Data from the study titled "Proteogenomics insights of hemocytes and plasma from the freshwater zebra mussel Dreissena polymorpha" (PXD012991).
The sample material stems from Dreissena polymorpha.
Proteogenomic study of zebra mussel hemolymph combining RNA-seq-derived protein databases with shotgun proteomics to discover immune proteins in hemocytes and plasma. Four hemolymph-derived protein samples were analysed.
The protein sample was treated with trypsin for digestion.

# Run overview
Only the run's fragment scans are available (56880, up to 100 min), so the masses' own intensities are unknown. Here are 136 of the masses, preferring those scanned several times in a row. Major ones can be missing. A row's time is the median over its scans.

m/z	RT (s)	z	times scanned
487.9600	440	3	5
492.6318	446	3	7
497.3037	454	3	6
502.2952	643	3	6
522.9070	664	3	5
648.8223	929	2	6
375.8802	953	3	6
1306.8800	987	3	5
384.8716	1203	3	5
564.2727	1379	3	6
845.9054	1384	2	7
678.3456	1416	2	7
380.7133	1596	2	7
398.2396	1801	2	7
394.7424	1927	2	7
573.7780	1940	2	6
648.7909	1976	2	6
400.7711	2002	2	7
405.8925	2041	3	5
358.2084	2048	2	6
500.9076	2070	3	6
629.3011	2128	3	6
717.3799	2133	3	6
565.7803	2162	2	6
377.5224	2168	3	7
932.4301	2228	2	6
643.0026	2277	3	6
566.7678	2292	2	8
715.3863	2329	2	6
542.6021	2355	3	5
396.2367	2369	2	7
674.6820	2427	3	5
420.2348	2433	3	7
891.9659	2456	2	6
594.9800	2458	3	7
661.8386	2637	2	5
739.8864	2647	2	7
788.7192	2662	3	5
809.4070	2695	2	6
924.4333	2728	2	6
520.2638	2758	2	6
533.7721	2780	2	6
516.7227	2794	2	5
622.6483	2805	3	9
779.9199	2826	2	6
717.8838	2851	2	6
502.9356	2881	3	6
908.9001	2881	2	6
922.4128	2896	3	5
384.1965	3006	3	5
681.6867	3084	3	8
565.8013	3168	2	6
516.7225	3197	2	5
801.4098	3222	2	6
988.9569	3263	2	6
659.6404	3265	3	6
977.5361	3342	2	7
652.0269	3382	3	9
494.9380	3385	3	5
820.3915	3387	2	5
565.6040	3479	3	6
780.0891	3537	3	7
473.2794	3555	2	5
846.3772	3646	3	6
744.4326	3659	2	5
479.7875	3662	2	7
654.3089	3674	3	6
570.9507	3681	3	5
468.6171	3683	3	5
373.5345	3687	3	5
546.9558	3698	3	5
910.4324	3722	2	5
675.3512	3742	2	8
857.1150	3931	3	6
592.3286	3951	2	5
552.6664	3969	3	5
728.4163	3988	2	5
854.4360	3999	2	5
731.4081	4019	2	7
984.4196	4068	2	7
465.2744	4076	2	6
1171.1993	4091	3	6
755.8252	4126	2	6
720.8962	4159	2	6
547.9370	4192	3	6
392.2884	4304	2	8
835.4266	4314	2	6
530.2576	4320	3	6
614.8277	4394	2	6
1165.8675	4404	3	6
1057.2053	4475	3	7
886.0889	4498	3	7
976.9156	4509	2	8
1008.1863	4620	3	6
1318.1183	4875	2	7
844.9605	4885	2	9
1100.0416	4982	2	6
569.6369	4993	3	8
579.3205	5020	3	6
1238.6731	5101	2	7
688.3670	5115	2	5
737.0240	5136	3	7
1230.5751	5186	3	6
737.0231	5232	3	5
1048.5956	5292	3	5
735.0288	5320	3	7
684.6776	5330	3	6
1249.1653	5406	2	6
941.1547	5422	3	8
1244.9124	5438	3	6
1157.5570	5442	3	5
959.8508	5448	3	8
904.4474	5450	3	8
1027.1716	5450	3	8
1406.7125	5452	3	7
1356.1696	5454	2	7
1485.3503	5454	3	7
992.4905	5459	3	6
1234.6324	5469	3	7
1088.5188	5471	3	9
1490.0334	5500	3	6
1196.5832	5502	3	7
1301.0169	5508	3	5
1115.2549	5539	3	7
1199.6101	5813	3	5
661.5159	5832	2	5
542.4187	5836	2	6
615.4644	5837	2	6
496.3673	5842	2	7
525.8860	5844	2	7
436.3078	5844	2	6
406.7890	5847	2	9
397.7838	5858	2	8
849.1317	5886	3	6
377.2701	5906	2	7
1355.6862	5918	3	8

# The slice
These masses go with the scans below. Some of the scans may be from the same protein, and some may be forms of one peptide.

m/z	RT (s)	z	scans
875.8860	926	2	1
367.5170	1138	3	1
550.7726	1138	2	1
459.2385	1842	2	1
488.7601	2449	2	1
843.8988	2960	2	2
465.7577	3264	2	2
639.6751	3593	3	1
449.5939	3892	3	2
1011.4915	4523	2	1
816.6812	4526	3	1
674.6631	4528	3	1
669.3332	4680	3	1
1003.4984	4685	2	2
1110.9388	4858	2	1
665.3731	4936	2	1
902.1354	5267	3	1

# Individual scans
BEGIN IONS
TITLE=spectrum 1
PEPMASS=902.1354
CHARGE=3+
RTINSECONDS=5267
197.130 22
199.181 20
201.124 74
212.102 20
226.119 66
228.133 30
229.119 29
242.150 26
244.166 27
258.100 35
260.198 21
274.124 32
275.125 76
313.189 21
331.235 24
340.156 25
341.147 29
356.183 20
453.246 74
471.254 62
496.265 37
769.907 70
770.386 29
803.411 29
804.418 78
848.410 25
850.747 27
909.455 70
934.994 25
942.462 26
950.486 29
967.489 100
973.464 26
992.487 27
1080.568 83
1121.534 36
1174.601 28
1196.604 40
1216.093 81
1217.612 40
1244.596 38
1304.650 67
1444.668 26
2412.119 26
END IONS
Explained peaks:
* 967.489 = y_8
* 1080.568 = y_9
* 804.418 = y_7
* 453.246 = b_4-18
* 1304.650 = y_11
* 471.254 = b_4
* 1217.612 = y_10
* 950.486 = b_16^2
* 341.147 = b_3-17
* 803.411 = b_14-18^2
* 340.156 = b_3-18
* 331.235 = y_3
* 260.198 = y_2
Peptide matches:
#1 NDKLNQELSMLLSHLYWATDALK picked at isotope +1	0.90
Protein: NADPH-dependent FMN reductase-like domain-containing protein (DPMN_187333, A0A9D4DRC7)

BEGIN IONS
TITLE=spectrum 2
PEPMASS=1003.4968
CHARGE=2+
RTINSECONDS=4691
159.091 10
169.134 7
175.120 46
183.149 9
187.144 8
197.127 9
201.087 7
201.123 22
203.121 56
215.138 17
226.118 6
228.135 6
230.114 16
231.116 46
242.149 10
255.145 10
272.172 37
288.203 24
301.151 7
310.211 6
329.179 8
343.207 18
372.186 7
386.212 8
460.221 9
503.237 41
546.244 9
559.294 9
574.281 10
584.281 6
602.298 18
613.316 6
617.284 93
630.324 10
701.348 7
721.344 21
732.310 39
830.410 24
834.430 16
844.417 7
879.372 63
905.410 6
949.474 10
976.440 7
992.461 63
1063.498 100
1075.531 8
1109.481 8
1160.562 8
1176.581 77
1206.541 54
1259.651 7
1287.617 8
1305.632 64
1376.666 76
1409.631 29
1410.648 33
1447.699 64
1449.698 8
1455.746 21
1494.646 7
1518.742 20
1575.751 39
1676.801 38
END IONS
Explained peaks:
* 1063.498 = y_9
* 617.284 = y_5
* 1176.581 = y_10
* 1376.666 = y_12
* 1447.699 = y_13
* 1305.632 = y_11
* 879.372 = y_7
* 992.461 = y_8
* 203.121 = a_2
* 231.116 = b_2
* 175.120 = y_1
* 1575.751 = y_15
* 732.310 = y_6
* 1676.801 = y_16
* 272.172 = y_2
* 830.410 = b_9
* 201.123 = internal VT
* 1518.742 = y_14
* 230.114 = internal TGA
* 630.324 = b_7
* 255.145 = y_2-17
* 546.244 = y_4
* 559.294 = b_6
* 386.212 = y_3
* 1287.617 = y_11-18
* 301.151 = internal TGAA
* 201.087 = internal AE
Peptide matches:
#1 MVVTGAAAEIALFDAC(+57.02)NPR	0.99
Protein: Platelet-derived growth factor (PDGF) family profile domain-containing protein (DPMN_116218, A0A9D4QTC7)

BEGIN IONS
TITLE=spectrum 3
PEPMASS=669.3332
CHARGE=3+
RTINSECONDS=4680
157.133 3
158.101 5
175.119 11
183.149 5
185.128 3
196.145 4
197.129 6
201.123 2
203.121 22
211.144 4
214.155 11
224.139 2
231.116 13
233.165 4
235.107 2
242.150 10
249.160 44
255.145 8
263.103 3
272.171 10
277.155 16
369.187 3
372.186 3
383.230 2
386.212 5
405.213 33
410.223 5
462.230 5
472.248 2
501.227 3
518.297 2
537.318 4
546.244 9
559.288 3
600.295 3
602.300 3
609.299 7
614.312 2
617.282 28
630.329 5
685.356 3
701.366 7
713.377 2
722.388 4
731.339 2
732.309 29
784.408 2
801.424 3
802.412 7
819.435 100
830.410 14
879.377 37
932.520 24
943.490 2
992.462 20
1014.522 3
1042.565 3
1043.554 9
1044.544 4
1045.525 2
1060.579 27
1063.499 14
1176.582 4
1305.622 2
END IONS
Same neutral mass as scan 2, in a different charge state and at about the same time. Recurring here: that scan's y_4, y_5, y_6, y_7, y_8, y_9, y_10 and y_11.
Explained peaks:
* 879.377 = y_7
* 732.309 = y_6
* 617.282 = y_5
* 203.121 = a_2
* 992.462 = y_8
* 1063.499 = y_9
* 830.410 = b_9
* 231.116 = b_2
* 175.119 = y_1
* 272.171 = y_2
* 546.244 = y_4
* 255.145 = y_2-17
* 802.412 = a_9
* 701.366 = b_8
* 630.329 = b_7
* 386.212 = y_3
* 1176.582 = y_10
* 559.288 = b_6
* 369.187 = y_3-17
* 1014.522 = b_11
* 943.490 = b_10
* 1305.622 = y_11
Peptide matches:
#1 MVVTGAAAEIALFDAC(+57.02)NPR	0.99
Protein: Platelet-derived growth factor (PDGF) family profile domain-containing protein (DPMN_116218, A0A9D4QTC7)
Apparently also in the isolation window: YIQLPLFSAER (2+, m/z 668.87): b_2 277.155, b_3 405.213, y_4 462.230, b_4 518.297, y_5 609.299, y_7 819.435, y_8 932.520, y_9 1060.579

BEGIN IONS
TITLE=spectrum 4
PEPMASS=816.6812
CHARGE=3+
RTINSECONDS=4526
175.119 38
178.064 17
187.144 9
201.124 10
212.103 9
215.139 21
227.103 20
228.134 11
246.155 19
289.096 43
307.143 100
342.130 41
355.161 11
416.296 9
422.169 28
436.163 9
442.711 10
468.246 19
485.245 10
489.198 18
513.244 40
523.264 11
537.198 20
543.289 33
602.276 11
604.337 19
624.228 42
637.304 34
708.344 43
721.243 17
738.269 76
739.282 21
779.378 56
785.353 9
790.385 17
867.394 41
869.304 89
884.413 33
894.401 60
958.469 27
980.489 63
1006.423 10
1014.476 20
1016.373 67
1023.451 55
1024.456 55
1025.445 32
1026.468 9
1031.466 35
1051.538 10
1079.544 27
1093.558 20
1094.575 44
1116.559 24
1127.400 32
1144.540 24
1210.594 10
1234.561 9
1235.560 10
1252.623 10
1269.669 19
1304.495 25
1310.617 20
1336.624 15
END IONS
Explained peaks:
* 307.143 = y_2
* 869.304 = y_7
* 738.269 = y_6
* 1016.373 = y_8
* 624.228 = y_5
* 342.130 = internal PED
* 867.394 = b_8-17
* 1031.466 = b_9
* 884.413 = b_8
* 543.289 = b_5
* 1127.400 = y_9-17
* 422.169 = y_3
* 1304.495 = y_10
* 537.198 = y_4
* 489.198 = internal PEDF
* 721.243 = y_6-17
* 442.711 = b_8^2
* 436.163 = internal C(+57.02)QF
Peptide matches:
#1 VKNSNPEDFLC(+57.02)QFMNSDDC(+57.02)K	0.99
Protein: Platelet-derived growth factor (PDGF) family profile domain-containing protein (DPMN_116218, A0A9D4QTC7)

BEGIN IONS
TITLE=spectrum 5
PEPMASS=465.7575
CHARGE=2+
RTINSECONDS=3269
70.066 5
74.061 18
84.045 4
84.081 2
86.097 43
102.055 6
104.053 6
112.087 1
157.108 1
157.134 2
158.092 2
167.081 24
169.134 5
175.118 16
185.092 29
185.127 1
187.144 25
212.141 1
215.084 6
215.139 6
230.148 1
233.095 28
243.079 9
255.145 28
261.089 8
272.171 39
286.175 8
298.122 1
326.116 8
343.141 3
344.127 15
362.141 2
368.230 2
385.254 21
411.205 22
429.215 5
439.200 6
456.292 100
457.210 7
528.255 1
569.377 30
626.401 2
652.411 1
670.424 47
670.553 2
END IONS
Explained peaks:
* 456.292 = y_4
* 670.424 = y_6
* 86.097 = immonium L/I
* 272.171 = y_2
* 569.377 = y_5
* 233.095 = a_2
* 255.145 = y_2-17
* 187.144 = internal TI-28
* 385.254 = y_3
* 74.061 = immonium T
* 175.118 = y_1
* 344.127 = b_3-18
* 243.079 = b_2-18
* 261.089 = b_2
* 286.175 = internal TIA
* 457.210 = b_4-18
* 215.139 = internal TI
* 102.055 = a_1
* 104.053 = immonium M
* 70.066 = immonium P
* 84.045 = immonium E-18
* 158.092 = y_1-17
* 157.134 = internal IA-28
* 362.141 = b_3
* 368.230 = y_3-17
* 185.127 = internal IA
* 652.411 = y_6-18
* 157.108 = y_1-18
* 112.087 = immonium R-17
Peptide matches:
#1 EMTIAIPR	0.99
Protein: Platelet-derived growth factor (PDGF) family profile domain-containing protein (DPMN_116218, A0A9D4QTC7)

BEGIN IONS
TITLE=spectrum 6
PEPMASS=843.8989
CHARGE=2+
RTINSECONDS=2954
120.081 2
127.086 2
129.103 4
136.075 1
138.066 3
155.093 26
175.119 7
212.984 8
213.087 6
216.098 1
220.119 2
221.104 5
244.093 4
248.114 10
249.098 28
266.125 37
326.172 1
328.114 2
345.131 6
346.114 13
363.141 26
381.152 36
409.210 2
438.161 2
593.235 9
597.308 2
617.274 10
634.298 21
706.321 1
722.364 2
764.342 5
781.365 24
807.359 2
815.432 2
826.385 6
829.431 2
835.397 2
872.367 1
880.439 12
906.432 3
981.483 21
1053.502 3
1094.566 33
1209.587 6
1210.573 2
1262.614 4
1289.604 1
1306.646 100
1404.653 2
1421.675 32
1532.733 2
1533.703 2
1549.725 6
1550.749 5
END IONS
Explained peaks:
* 1306.646 = y_11
* 266.125 = b_2
* 381.152 = b_3
* 1094.566 = y_9
* 1421.675 = y_12
* 249.098 = b_2-17
* 363.141 = b_3-18
* 781.365 = y_6
* 634.298 = y_5
* 981.483 = y_8
* 880.439 = y_7
* 617.274 = y_5-17
* 248.114 = b_2-18
* 593.235 = b_5
* 175.119 = y_1
* 213.087 = internal DP
* 1549.725 = y_13
* 1209.587 = y_10
* 764.342 = y_6-17
* 244.093 = internal QD
* 1053.502 = b_9
* 906.432 = b_8
* 328.114 = internal DPD
* 120.081 = immonium F
* 807.359 = b_7
* 1404.653 = y_12-17
* 326.172 = internal PDI
* 706.321 = b_6
* 216.098 = internal QD-28
Peptide matches:
#1 HQDPDITVFPTC(+57.02)TR	0.99
Protein: Platelet-derived growth factor (PDGF) family profile domain-containing protein (DPMN_116218, A0A9D4QTC7)

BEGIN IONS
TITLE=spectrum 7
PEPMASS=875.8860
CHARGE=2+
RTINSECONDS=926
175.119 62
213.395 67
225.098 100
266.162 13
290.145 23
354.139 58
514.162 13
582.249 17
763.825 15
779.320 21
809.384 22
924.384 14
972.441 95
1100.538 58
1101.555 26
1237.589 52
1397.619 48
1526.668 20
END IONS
Explained peaks:
* 225.098 = b_2
* 972.441 = y_7
* 175.119 = y_1
* 1100.538 = y_8
* 354.139 = b_3
* 1237.589 = y_9
* 1397.619 = y_10
* 290.145 = y_2
* 809.384 = y_6
* 779.320 = b_6
* 1526.668 = y_11
* 582.249 = y_4
* 763.825 = y_11^2
* 924.384 = b_7-18
* 266.162 = internal HK
* 514.162 = b_4
Peptide matches:
#1 SHEC(+57.02)HKYQVYEDR	0.99
Protein: Platelet-derived growth factor (PDGF) family profile domain-containing protein (DPMN_116218, A0A9D4QTC7)

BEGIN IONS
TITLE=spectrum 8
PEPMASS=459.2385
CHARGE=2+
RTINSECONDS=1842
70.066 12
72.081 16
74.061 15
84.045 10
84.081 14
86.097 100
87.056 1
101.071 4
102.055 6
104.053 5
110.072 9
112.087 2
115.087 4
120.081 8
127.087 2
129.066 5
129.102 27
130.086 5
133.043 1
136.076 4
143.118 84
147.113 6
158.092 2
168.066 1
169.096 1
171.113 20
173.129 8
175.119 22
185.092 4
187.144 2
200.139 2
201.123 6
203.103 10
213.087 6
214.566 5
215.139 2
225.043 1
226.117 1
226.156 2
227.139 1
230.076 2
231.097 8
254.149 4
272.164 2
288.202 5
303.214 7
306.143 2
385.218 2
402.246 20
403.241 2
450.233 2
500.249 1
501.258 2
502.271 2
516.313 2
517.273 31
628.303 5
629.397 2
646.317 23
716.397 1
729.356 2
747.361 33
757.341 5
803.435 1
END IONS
Explained peaks:
* 86.097 = immonium L/I
* 143.118 = a_2
* 747.361 = y_6
* 646.317 = y_5
* 175.119 = y_1
* 171.113 = b_2
* 402.246 = y_3
* 72.081 = immonium V
* 74.061 = immonium T
* 84.045 = immonium E-18
* 173.129 = internal VT-28
* 201.123 = internal VT
* 102.055 = immonium E
* 288.202 = y_2
* 628.303 = y_5-18
* 254.149 = b_3-18
* 729.356 = y_6-18
* 158.092 = y_1-17
* 450.233 = precursor-18^2
* 272.164 = b_3
* 112.087 = immonium R-17
* 385.218 = y_3-17
* 87.056 = immonium N
Peptide matches:
#1 AVTDENIR	0.40
#2 AVTEDNIR	0.30
Protein: B box-type domain-containing protein (DPMN_061979, A0A9D4HHN8), if the peptide is right

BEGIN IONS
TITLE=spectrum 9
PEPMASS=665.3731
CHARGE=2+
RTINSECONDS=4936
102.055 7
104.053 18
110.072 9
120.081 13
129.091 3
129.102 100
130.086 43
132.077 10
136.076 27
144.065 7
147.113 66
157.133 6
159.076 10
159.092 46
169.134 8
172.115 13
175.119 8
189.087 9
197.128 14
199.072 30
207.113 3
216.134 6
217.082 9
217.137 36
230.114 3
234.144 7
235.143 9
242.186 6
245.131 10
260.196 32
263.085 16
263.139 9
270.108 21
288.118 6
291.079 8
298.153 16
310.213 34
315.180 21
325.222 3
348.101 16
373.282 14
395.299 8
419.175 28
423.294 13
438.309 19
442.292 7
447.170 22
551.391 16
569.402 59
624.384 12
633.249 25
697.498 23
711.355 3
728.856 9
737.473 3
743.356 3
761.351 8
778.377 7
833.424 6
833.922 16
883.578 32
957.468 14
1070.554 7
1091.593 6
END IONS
Explained peaks:
* 129.102 = y_1-18
* 147.113 = y_1
* 569.402 = y_5
* 159.092 = immonium W
* 130.086 = y_1-17
* 310.213 = internal PVL
* 883.578 = y_7
* 260.196 = y_2
* 419.175 = a_4
* 633.249 = b_5
* 697.498 = y_6
* 447.170 = b_4
* 315.180 = internal WK
* 438.309 = internal KPVL
* 348.101 = b_3
* 263.085 = a_2
* 197.128 = internal PV
* 957.468 = b_8
* 373.282 = y_3
* 120.081 = immonium F
* 423.294 = internal PVLL
* 169.134 = internal PV-28
* 291.079 = b_2
* 761.351 = b_6
* 1070.554 = b_9
* 442.292 = y_7^2
* 242.186 = y_2-18
* 325.222 = internal KPV
Peptide matches:
#1 C(+39.99)FGVWKPVLLK	0.75
Protein: Platelet-derived growth factor (PDGF) family profile domain-containing protein (DPMN_116218, A0A9D4QTC7), if the peptide is right

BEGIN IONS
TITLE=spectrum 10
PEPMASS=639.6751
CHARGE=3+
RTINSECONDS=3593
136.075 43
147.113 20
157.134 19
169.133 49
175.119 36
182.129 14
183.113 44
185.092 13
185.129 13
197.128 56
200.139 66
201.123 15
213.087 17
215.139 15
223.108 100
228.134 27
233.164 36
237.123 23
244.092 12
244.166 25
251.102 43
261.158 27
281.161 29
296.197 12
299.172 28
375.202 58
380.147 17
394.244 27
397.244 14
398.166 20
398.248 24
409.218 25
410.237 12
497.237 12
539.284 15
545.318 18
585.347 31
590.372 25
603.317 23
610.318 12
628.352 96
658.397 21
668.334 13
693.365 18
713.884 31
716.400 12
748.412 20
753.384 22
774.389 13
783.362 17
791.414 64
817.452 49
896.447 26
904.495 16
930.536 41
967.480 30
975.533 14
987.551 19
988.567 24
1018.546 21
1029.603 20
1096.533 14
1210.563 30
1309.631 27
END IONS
Explained peaks:
* 200.139 = a_2
* 1210.563 = y_11
* 967.480 = y_9
* 281.161 = b_3-18
* 299.172 = b_3
* 228.134 = b_2
* 394.244 = b_4-18
* 1309.631 = y_12
* 896.447 = y_8
* 590.372 = b_6-18
* 244.166 = y_2
* 753.384 = y_14^2
* 147.113 = y_1
* 783.362 = y_7
* 539.284 = internal PVVNE
* 1096.533 = y_10
* 668.334 = y_6
* 410.237 = internal PVVN
* 610.318 = internal PVVNEA
* 296.197 = internal PVV
Peptide matches:
#1 QVAIPVVNEALDEHGTPK	0.99
Protein: NADPH-dependent FMN reductase-like domain-containing protein (DPMN_187333, A0A9D4DRC7)

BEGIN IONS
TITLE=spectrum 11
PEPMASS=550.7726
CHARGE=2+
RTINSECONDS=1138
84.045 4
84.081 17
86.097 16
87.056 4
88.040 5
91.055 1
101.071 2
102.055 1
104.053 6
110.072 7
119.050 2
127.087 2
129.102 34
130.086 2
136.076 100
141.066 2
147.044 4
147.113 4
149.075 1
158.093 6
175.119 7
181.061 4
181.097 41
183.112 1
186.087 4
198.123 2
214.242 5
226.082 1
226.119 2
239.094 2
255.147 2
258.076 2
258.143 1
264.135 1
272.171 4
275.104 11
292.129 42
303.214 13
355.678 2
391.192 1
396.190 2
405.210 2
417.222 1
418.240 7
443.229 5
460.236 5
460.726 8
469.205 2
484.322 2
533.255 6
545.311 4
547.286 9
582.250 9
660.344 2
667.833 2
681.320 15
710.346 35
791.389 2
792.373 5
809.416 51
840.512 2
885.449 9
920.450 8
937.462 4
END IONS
Explained peaks:
* 136.076 = immonium Y
* 809.416 = y_6
* 292.129 = b_2
* 710.346 = y_5
* 129.102 = y_1-18
* 84.081 = immonium K-17
* 303.214 = y_2
* 275.104 = b_2-17
* 547.286 = y_4
* 920.450 = y_7-17
* 460.726 = y_7-17^2
* 418.240 = y_3
* 460.236 = y_7-18^2
* 88.040 = immonium D
* 147.113 = y_1
* 84.045 = immonium E-18
* 937.462 = y_7
* 130.086 = y_1-17
* 101.071 = immonium Q
* 355.678 = y_5^2
* 405.210 = y_6^2
* 469.205 = b_7-17^2
* 264.135 = a_2
* 102.055 = immonium E
* 391.192 = b_3
Peptide matches:
#1 YQVYEDRK	0.99
Protein: Platelet-derived growth factor (PDGF) family profile domain-containing protein (DPMN_116218, A0A9D4QTC7)

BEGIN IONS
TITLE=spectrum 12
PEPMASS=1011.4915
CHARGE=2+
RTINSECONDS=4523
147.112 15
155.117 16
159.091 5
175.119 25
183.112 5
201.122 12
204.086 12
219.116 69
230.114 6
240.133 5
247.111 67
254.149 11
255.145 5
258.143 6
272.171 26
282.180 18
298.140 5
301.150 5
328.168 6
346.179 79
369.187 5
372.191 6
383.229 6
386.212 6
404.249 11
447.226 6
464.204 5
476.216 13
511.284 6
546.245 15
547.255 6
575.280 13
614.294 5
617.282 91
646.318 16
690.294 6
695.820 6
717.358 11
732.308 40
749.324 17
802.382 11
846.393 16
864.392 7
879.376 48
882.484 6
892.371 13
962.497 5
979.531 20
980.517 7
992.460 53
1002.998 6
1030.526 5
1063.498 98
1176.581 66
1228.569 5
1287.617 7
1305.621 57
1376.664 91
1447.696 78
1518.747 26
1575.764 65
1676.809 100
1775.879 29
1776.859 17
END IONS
Relative to scan 2, this peptide measures about 15.99 Da heavier. The peaks in common include scan 2's y_9, y_10, y_11, y_12, y_13, y_14, y_15 and y_16. Moved by the same mass: that scan's b_2 to 247.111, b_6 to 575.280, b_7 to 646.318, b_9 to 846.393.
Explained peaks:
* 1676.809 = y_16
* 1063.498 = y_9
* 617.282 = y_5
* 1376.664 = y_12
* 346.179 = b_3
* 1447.696 = y_13
* 219.116 = a_2
* 247.111 = b_2
* 1176.581 = y_10
* 1575.764 = y_15
* 1305.621 = y_11
* 992.460 = y_8
* 879.376 = y_7
* 732.308 = y_6
* 1775.879 = y_17
* 272.171 = y_2
* 1518.747 = y_14
* 175.119 = y_1
* 282.180 = b_3-64
* 646.318 = b_7
* 846.393 = b_9
* 546.245 = y_4
* 575.280 = b_6
* 201.122 = internal VT
* 717.358 = b_8
* 1287.617 = y_11-18
* 258.143 = internal VTG
* 511.284 = b_6-64
* 383.229 = b_4-64
* 447.226 = b_4
* 386.212 = y_3
* 230.114 = internal TGA
* 328.168 = b_3-18
* 1030.526 = b_11
* 183.112 = b_2-64
* 240.133 = internal VTG-18
* 369.187 = y_3-17
* 301.150 = internal TGAA
* 255.145 = y_2-17
Peptide matches:
#1 M(+15.99)VVTGAAAEIALFDAC(+57.02)NPR	0.99
Protein: Platelet-derived growth factor (PDGF) family profile domain-containing protein (DPMN_116218, A0A9D4QTC7)

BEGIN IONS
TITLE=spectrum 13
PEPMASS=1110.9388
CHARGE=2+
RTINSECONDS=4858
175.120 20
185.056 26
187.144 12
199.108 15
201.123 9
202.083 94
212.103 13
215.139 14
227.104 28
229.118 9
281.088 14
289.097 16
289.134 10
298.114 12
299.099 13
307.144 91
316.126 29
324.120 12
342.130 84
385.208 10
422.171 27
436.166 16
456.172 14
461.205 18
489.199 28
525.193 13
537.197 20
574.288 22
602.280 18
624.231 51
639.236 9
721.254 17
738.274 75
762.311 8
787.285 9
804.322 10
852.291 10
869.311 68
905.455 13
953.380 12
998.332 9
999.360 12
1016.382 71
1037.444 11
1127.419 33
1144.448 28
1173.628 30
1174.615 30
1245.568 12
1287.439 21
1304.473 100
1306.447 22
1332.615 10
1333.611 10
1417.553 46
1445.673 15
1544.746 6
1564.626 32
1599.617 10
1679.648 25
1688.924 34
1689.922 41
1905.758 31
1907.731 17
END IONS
Relative to scan 4, this peptide measures about 227.16 Da lighter. Recurring here: that scan's y_2, y_3, y_4, y_5, y_6, y_7, y_8 and y_10. Shifted by that mass: that scan's b_5 to 316.126 (b_3 here), b_9 to 804.322 (b_7 here).
Explained peaks:
* 1304.473 = y_10
* 202.083 = b_2
* 307.144 = y_2
* 342.130 = internal PED
* 738.274 = y_6
* 1016.382 = y_8
* 869.311 = y_7
* 624.231 = y_5
* 1417.553 = y_11
* 1127.419 = y_9-17
* 1564.626 = y_12
* 1905.758 = y_15
* 316.126 = b_3
* 489.199 = internal PEDF
* 227.104 = internal PE
* 1144.448 = y_9
* 422.171 = y_3
* 185.056 = b_2-17
* 1679.648 = y_13
* 1287.439 = y_10-17
* 537.197 = y_4
* 602.280 = internal PEDFL
* 721.254 = y_6-17
* 436.166 = internal C(+57.02)QF
* 289.097 = internal C(+57.02)Q
* 199.108 = internal PE-28
* 456.172 = internal NPED
* 299.099 = b_3-17
* 525.193 = b_5-17
* 212.103 = internal NP
* 953.380 = y_15^2
* 324.120 = internal PED-18
* 999.360 = y_8-17
* 298.114 = b_3-18
* 804.322 = b_7
* 852.291 = y_7-17
* 289.134 = y_2-18
* 787.285 = b_7-17
* 639.236 = b_6-18
* 762.311 = internal PEDFLC(+57.02)
Peptide matches:
#1 NSNPEDFLC(+57.02)QFMNSDDC(+57.02)K	0.99
Protein: Platelet-derived growth factor (PDGF) family profile domain-containing protein (DPMN_116218, A0A9D4QTC7)

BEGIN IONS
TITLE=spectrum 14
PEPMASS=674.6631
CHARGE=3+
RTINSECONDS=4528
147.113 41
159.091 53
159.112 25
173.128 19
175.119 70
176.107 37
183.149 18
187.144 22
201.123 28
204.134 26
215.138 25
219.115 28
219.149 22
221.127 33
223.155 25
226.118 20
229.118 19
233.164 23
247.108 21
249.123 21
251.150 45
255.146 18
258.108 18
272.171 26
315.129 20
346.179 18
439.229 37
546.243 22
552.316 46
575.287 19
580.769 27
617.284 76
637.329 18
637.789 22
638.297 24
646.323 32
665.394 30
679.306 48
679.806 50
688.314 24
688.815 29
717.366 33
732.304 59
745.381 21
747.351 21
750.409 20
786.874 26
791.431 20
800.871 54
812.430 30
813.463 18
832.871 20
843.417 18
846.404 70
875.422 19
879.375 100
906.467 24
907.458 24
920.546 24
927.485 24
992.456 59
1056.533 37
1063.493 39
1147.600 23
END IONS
The same neutral mass as scan 12, in a different charge state and at about the same time. Recurring here: that scan's y_1, y_2, y_4, y_5, y_6, y_7, y_8 and y_9.
Explained peaks:
* 879.375 = y_7
* 617.284 = y_5
* 175.119 = y_1
* 846.404 = b_9
* 992.456 = y_8
* 732.304 = y_6
* 1063.493 = y_9
* 717.366 = b_8
* 646.323 = b_7
* 219.115 = a_2
* 272.171 = y_2
* 546.243 = y_4
* 247.108 = b_2
* 575.287 = b_6
* 255.146 = y_2-17
* 346.179 = b_3
Peptide matches:
#1 M(+15.99)VVTGAAAEIALFDAC(+57.02)NPR	0.99
Protein: Platelet-derived growth factor (PDGF) family profile domain-containing protein (DPMN_116218, A0A9D4QTC7)

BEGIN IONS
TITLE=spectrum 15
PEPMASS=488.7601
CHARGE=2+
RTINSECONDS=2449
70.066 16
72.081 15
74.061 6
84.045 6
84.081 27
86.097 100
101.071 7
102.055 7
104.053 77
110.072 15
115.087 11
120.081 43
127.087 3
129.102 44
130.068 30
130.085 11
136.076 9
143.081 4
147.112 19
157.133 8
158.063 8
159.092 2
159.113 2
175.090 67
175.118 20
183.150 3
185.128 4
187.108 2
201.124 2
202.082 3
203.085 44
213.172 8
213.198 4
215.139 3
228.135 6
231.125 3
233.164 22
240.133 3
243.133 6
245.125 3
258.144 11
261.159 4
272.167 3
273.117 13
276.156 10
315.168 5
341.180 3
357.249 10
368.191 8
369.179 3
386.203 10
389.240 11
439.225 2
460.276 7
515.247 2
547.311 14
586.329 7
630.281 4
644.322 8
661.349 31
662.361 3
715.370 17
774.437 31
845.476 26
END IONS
Explained peaks:
* 86.097 = immonium L/I
* 104.053 = immonium M
* 175.090 = a_2
* 129.102 = y_1-18
* 203.085 = b_2
* 774.437 = y_7
* 661.349 = y_6
* 84.081 = immonium K-17
* 147.112 = y_1
* 72.081 = immonium V
* 547.311 = y_5
* 130.085 = y_1-17
* 258.144 = y_2-18
* 386.203 = internal NATV
* 276.156 = y_2
* 644.322 = y_6-17
* 102.055 = immonium E
* 84.045 = immonium E-18
* 74.061 = immonium T
* 228.135 = internal LN
* 201.124 = internal TV
Peptide matches:
#1 AMLNATVEK	0.85
Protein: Platelet-derived growth factor (PDGF) family profile domain-containing protein (DPMN_116218, A0A9D4QTC7)

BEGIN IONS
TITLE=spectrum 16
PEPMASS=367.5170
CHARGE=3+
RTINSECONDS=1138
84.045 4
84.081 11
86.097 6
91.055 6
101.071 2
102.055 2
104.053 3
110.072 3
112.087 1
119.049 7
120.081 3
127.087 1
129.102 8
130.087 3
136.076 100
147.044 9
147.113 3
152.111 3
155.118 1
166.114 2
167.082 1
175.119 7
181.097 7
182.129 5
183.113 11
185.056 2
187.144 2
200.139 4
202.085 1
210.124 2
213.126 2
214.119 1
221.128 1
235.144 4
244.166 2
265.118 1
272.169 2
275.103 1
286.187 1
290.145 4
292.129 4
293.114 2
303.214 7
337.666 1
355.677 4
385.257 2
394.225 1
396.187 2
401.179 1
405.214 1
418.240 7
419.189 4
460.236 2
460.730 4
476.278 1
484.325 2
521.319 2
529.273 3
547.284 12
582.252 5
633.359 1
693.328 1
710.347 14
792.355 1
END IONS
Same neutral mass as scan 11, at another charge and at about the same time. Shared peaks include that scan's b_2, y_1, y_2, y_3, y_4, y_5, y_5^2 and y_6^2.
Explained peaks:
* 136.076 = immonium Y
* 710.347 = y_5
* 547.284 = y_4
* 84.081 = immonium K-17
* 129.102 = y_1-18
* 418.240 = y_3
* 303.214 = y_2
* 84.045 = immonium E-18
* 355.677 = y_5^2
* 460.730 = y_7-17^2
* 292.129 = b_2
* 147.113 = y_1
* 529.273 = y_4-18
* 130.087 = y_1-17
* 152.111 = y_2^2
* 101.071 = immonium Q
* 102.055 = immonium E
* 460.236 = y_7-18^2
* 293.114 = internal YE
* 286.187 = y_2-17
* 112.087 = immonium R-17
* 275.103 = b_2-17
* 401.179 = internal EDR
* 265.118 = internal YE-28
* 405.214 = y_6^2
Peptide matches:
#1 YQVYEDRK	0.99
Protein: Platelet-derived growth factor (PDGF) family profile domain-containing protein (DPMN_116218, A0A9D4QTC7)

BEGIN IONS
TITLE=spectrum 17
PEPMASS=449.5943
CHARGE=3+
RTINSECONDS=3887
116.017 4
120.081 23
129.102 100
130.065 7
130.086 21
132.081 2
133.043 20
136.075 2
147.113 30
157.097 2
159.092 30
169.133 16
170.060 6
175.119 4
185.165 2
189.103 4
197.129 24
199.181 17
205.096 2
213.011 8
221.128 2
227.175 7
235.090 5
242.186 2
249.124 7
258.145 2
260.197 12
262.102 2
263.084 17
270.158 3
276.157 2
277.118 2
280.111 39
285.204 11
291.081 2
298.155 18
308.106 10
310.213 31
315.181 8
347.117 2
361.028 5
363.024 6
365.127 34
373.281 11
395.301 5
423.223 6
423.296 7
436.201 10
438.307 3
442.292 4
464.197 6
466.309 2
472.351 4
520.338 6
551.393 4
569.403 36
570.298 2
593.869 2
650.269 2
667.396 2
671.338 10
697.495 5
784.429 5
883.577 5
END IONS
Explained peaks:
* 129.102 = y_1-18
* 280.111 = a_2
* 569.403 = y_5
* 365.127 = b_3
* 310.213 = internal PVL
* 159.092 = immonium W
* 147.113 = y_1
* 197.129 = internal PV
* 120.081 = immonium F
* 130.086 = y_1-17
* 133.043 = a_1
* 199.181 = internal LL-28
* 169.133 = internal PV-28
* 260.197 = y_2
* 373.281 = y_3
* 285.204 = y_5^2
* 308.106 = b_2
* 436.201 = a_4
* 315.181 = internal WK
* 423.296 = internal PVLL
* 227.175 = internal LL
* 464.197 = b_4
* 520.338 = y_9^2
* 697.495 = y_6
* 883.577 = y_7
* 472.351 = y_4
* 442.292 = y_7^2
* 438.307 = internal KPVL
* 242.186 = y_2-18
* 157.097 = internal GV
* 205.096 = internal FG
* 347.117 = b_3-18
* 593.869 = y_10^2
* 650.269 = b_5
Peptide matches:
#1 C(+57.02)FGVWKPVLLK	0.99
Protein: Platelet-derived growth factor (PDGF) family profile domain-containing protein (DPMN_116218, A0A9D4QTC7)

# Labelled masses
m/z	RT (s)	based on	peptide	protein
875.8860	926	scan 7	SHEC(+57.02)HKYQVYEDR	Platelet-derived growth factor (PDGF) family profile domain-containing protein (A0A9D4QTC7)
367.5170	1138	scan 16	YQVYEDRK	Platelet-derived growth factor (PDGF) family profile domain-containing protein (A0A9D4QTC7)
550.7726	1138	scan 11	YQVYEDRK	Platelet-derived growth factor (PDGF) family profile domain-containing protein (A0A9D4QTC7)
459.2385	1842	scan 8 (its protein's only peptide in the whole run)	AVTDENIR (only a guess)	B box-type domain-containing protein (A0A9D4HHN8), if the peptide is right (rests on one peptide)
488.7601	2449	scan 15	AMLNATVEK	Platelet-derived growth factor (PDGF) family profile domain-containing protein (A0A9D4QTC7)
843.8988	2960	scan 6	HQDPDITVFPTC(+57.02)TR	Platelet-derived growth factor (PDGF) family profile domain-containing protein (A0A9D4QTC7)
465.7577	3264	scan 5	EMTIAIPR	Platelet-derived growth factor (PDGF) family profile domain-containing protein (A0A9D4QTC7)
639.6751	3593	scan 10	QVAIPVVNEALDEHGTPK	NADPH-dependent FMN reductase-like domain-containing protein (A0A9D4DRC7)
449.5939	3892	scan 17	C(+57.02)FGVWKPVLLK	Platelet-derived growth factor (PDGF) family profile domain-containing protein (A0A9D4QTC7)
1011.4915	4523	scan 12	M(+15.99)VVTGAAAEIALFDAC(+57.02)NPR	Platelet-derived growth factor (PDGF) family profile domain-containing protein (A0A9D4QTC7)
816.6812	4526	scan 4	VKNSNPEDFLC(+57.02)QFMNSDDC(+57.02)K	Platelet-derived growth factor (PDGF) family profile domain-containing protein (A0A9D4QTC7)
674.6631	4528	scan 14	M(+15.99)VVTGAAAEIALFDAC(+57.02)NPR	Platelet-derived growth factor (PDGF) family profile domain-containing protein (A0A9D4QTC7)
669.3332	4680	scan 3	MVVTGAAAEIALFDAC(+57.02)NPR	Platelet-derived growth factor (PDGF) family profile domain-containing protein (A0A9D4QTC7)
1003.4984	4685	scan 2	MVVTGAAAEIALFDAC(+57.02)NPR	Platelet-derived growth factor (PDGF) family profile domain-containing protein (A0A9D4QTC7)
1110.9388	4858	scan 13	NSNPEDFLC(+57.02)QFMNSDDC(+57.02)K	Platelet-derived growth factor (PDGF) family profile domain-containing protein (A0A9D4QTC7)
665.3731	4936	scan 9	C(+39.99)FGVWKPVLLK (uncertain)	Platelet-derived growth factor (PDGF) family profile domain-containing protein (A0A9D4QTC7), if the peptide is right
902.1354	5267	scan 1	NDKLNQELSMLLSHLYWATDALK picked at isotope +1	NADPH-dependent FMN reductase-like domain-containing protein (A0A9D4DRC7)

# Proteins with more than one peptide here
- Scans 1 and 10: 2 peptides of NADPH-dependent FMN reductase-like domain-containing protein (DPMN_187333, A0A9D4DRC7). These scans cover residues 147-187 of its 201 residues.
- Scans 2, 3, 4, 5, 6, 7, 11, 12, 13, 14, 15, 16 and 17: 9 peptides of Platelet-derived growth factor (PDGF) family profile domain-containing protein (DPMN_116218, A0A9D4QTC7). These scans cover residues 31-59, 66-106, 170-183 and 341-351 of its 363 residues. Scan 9 may belong here too.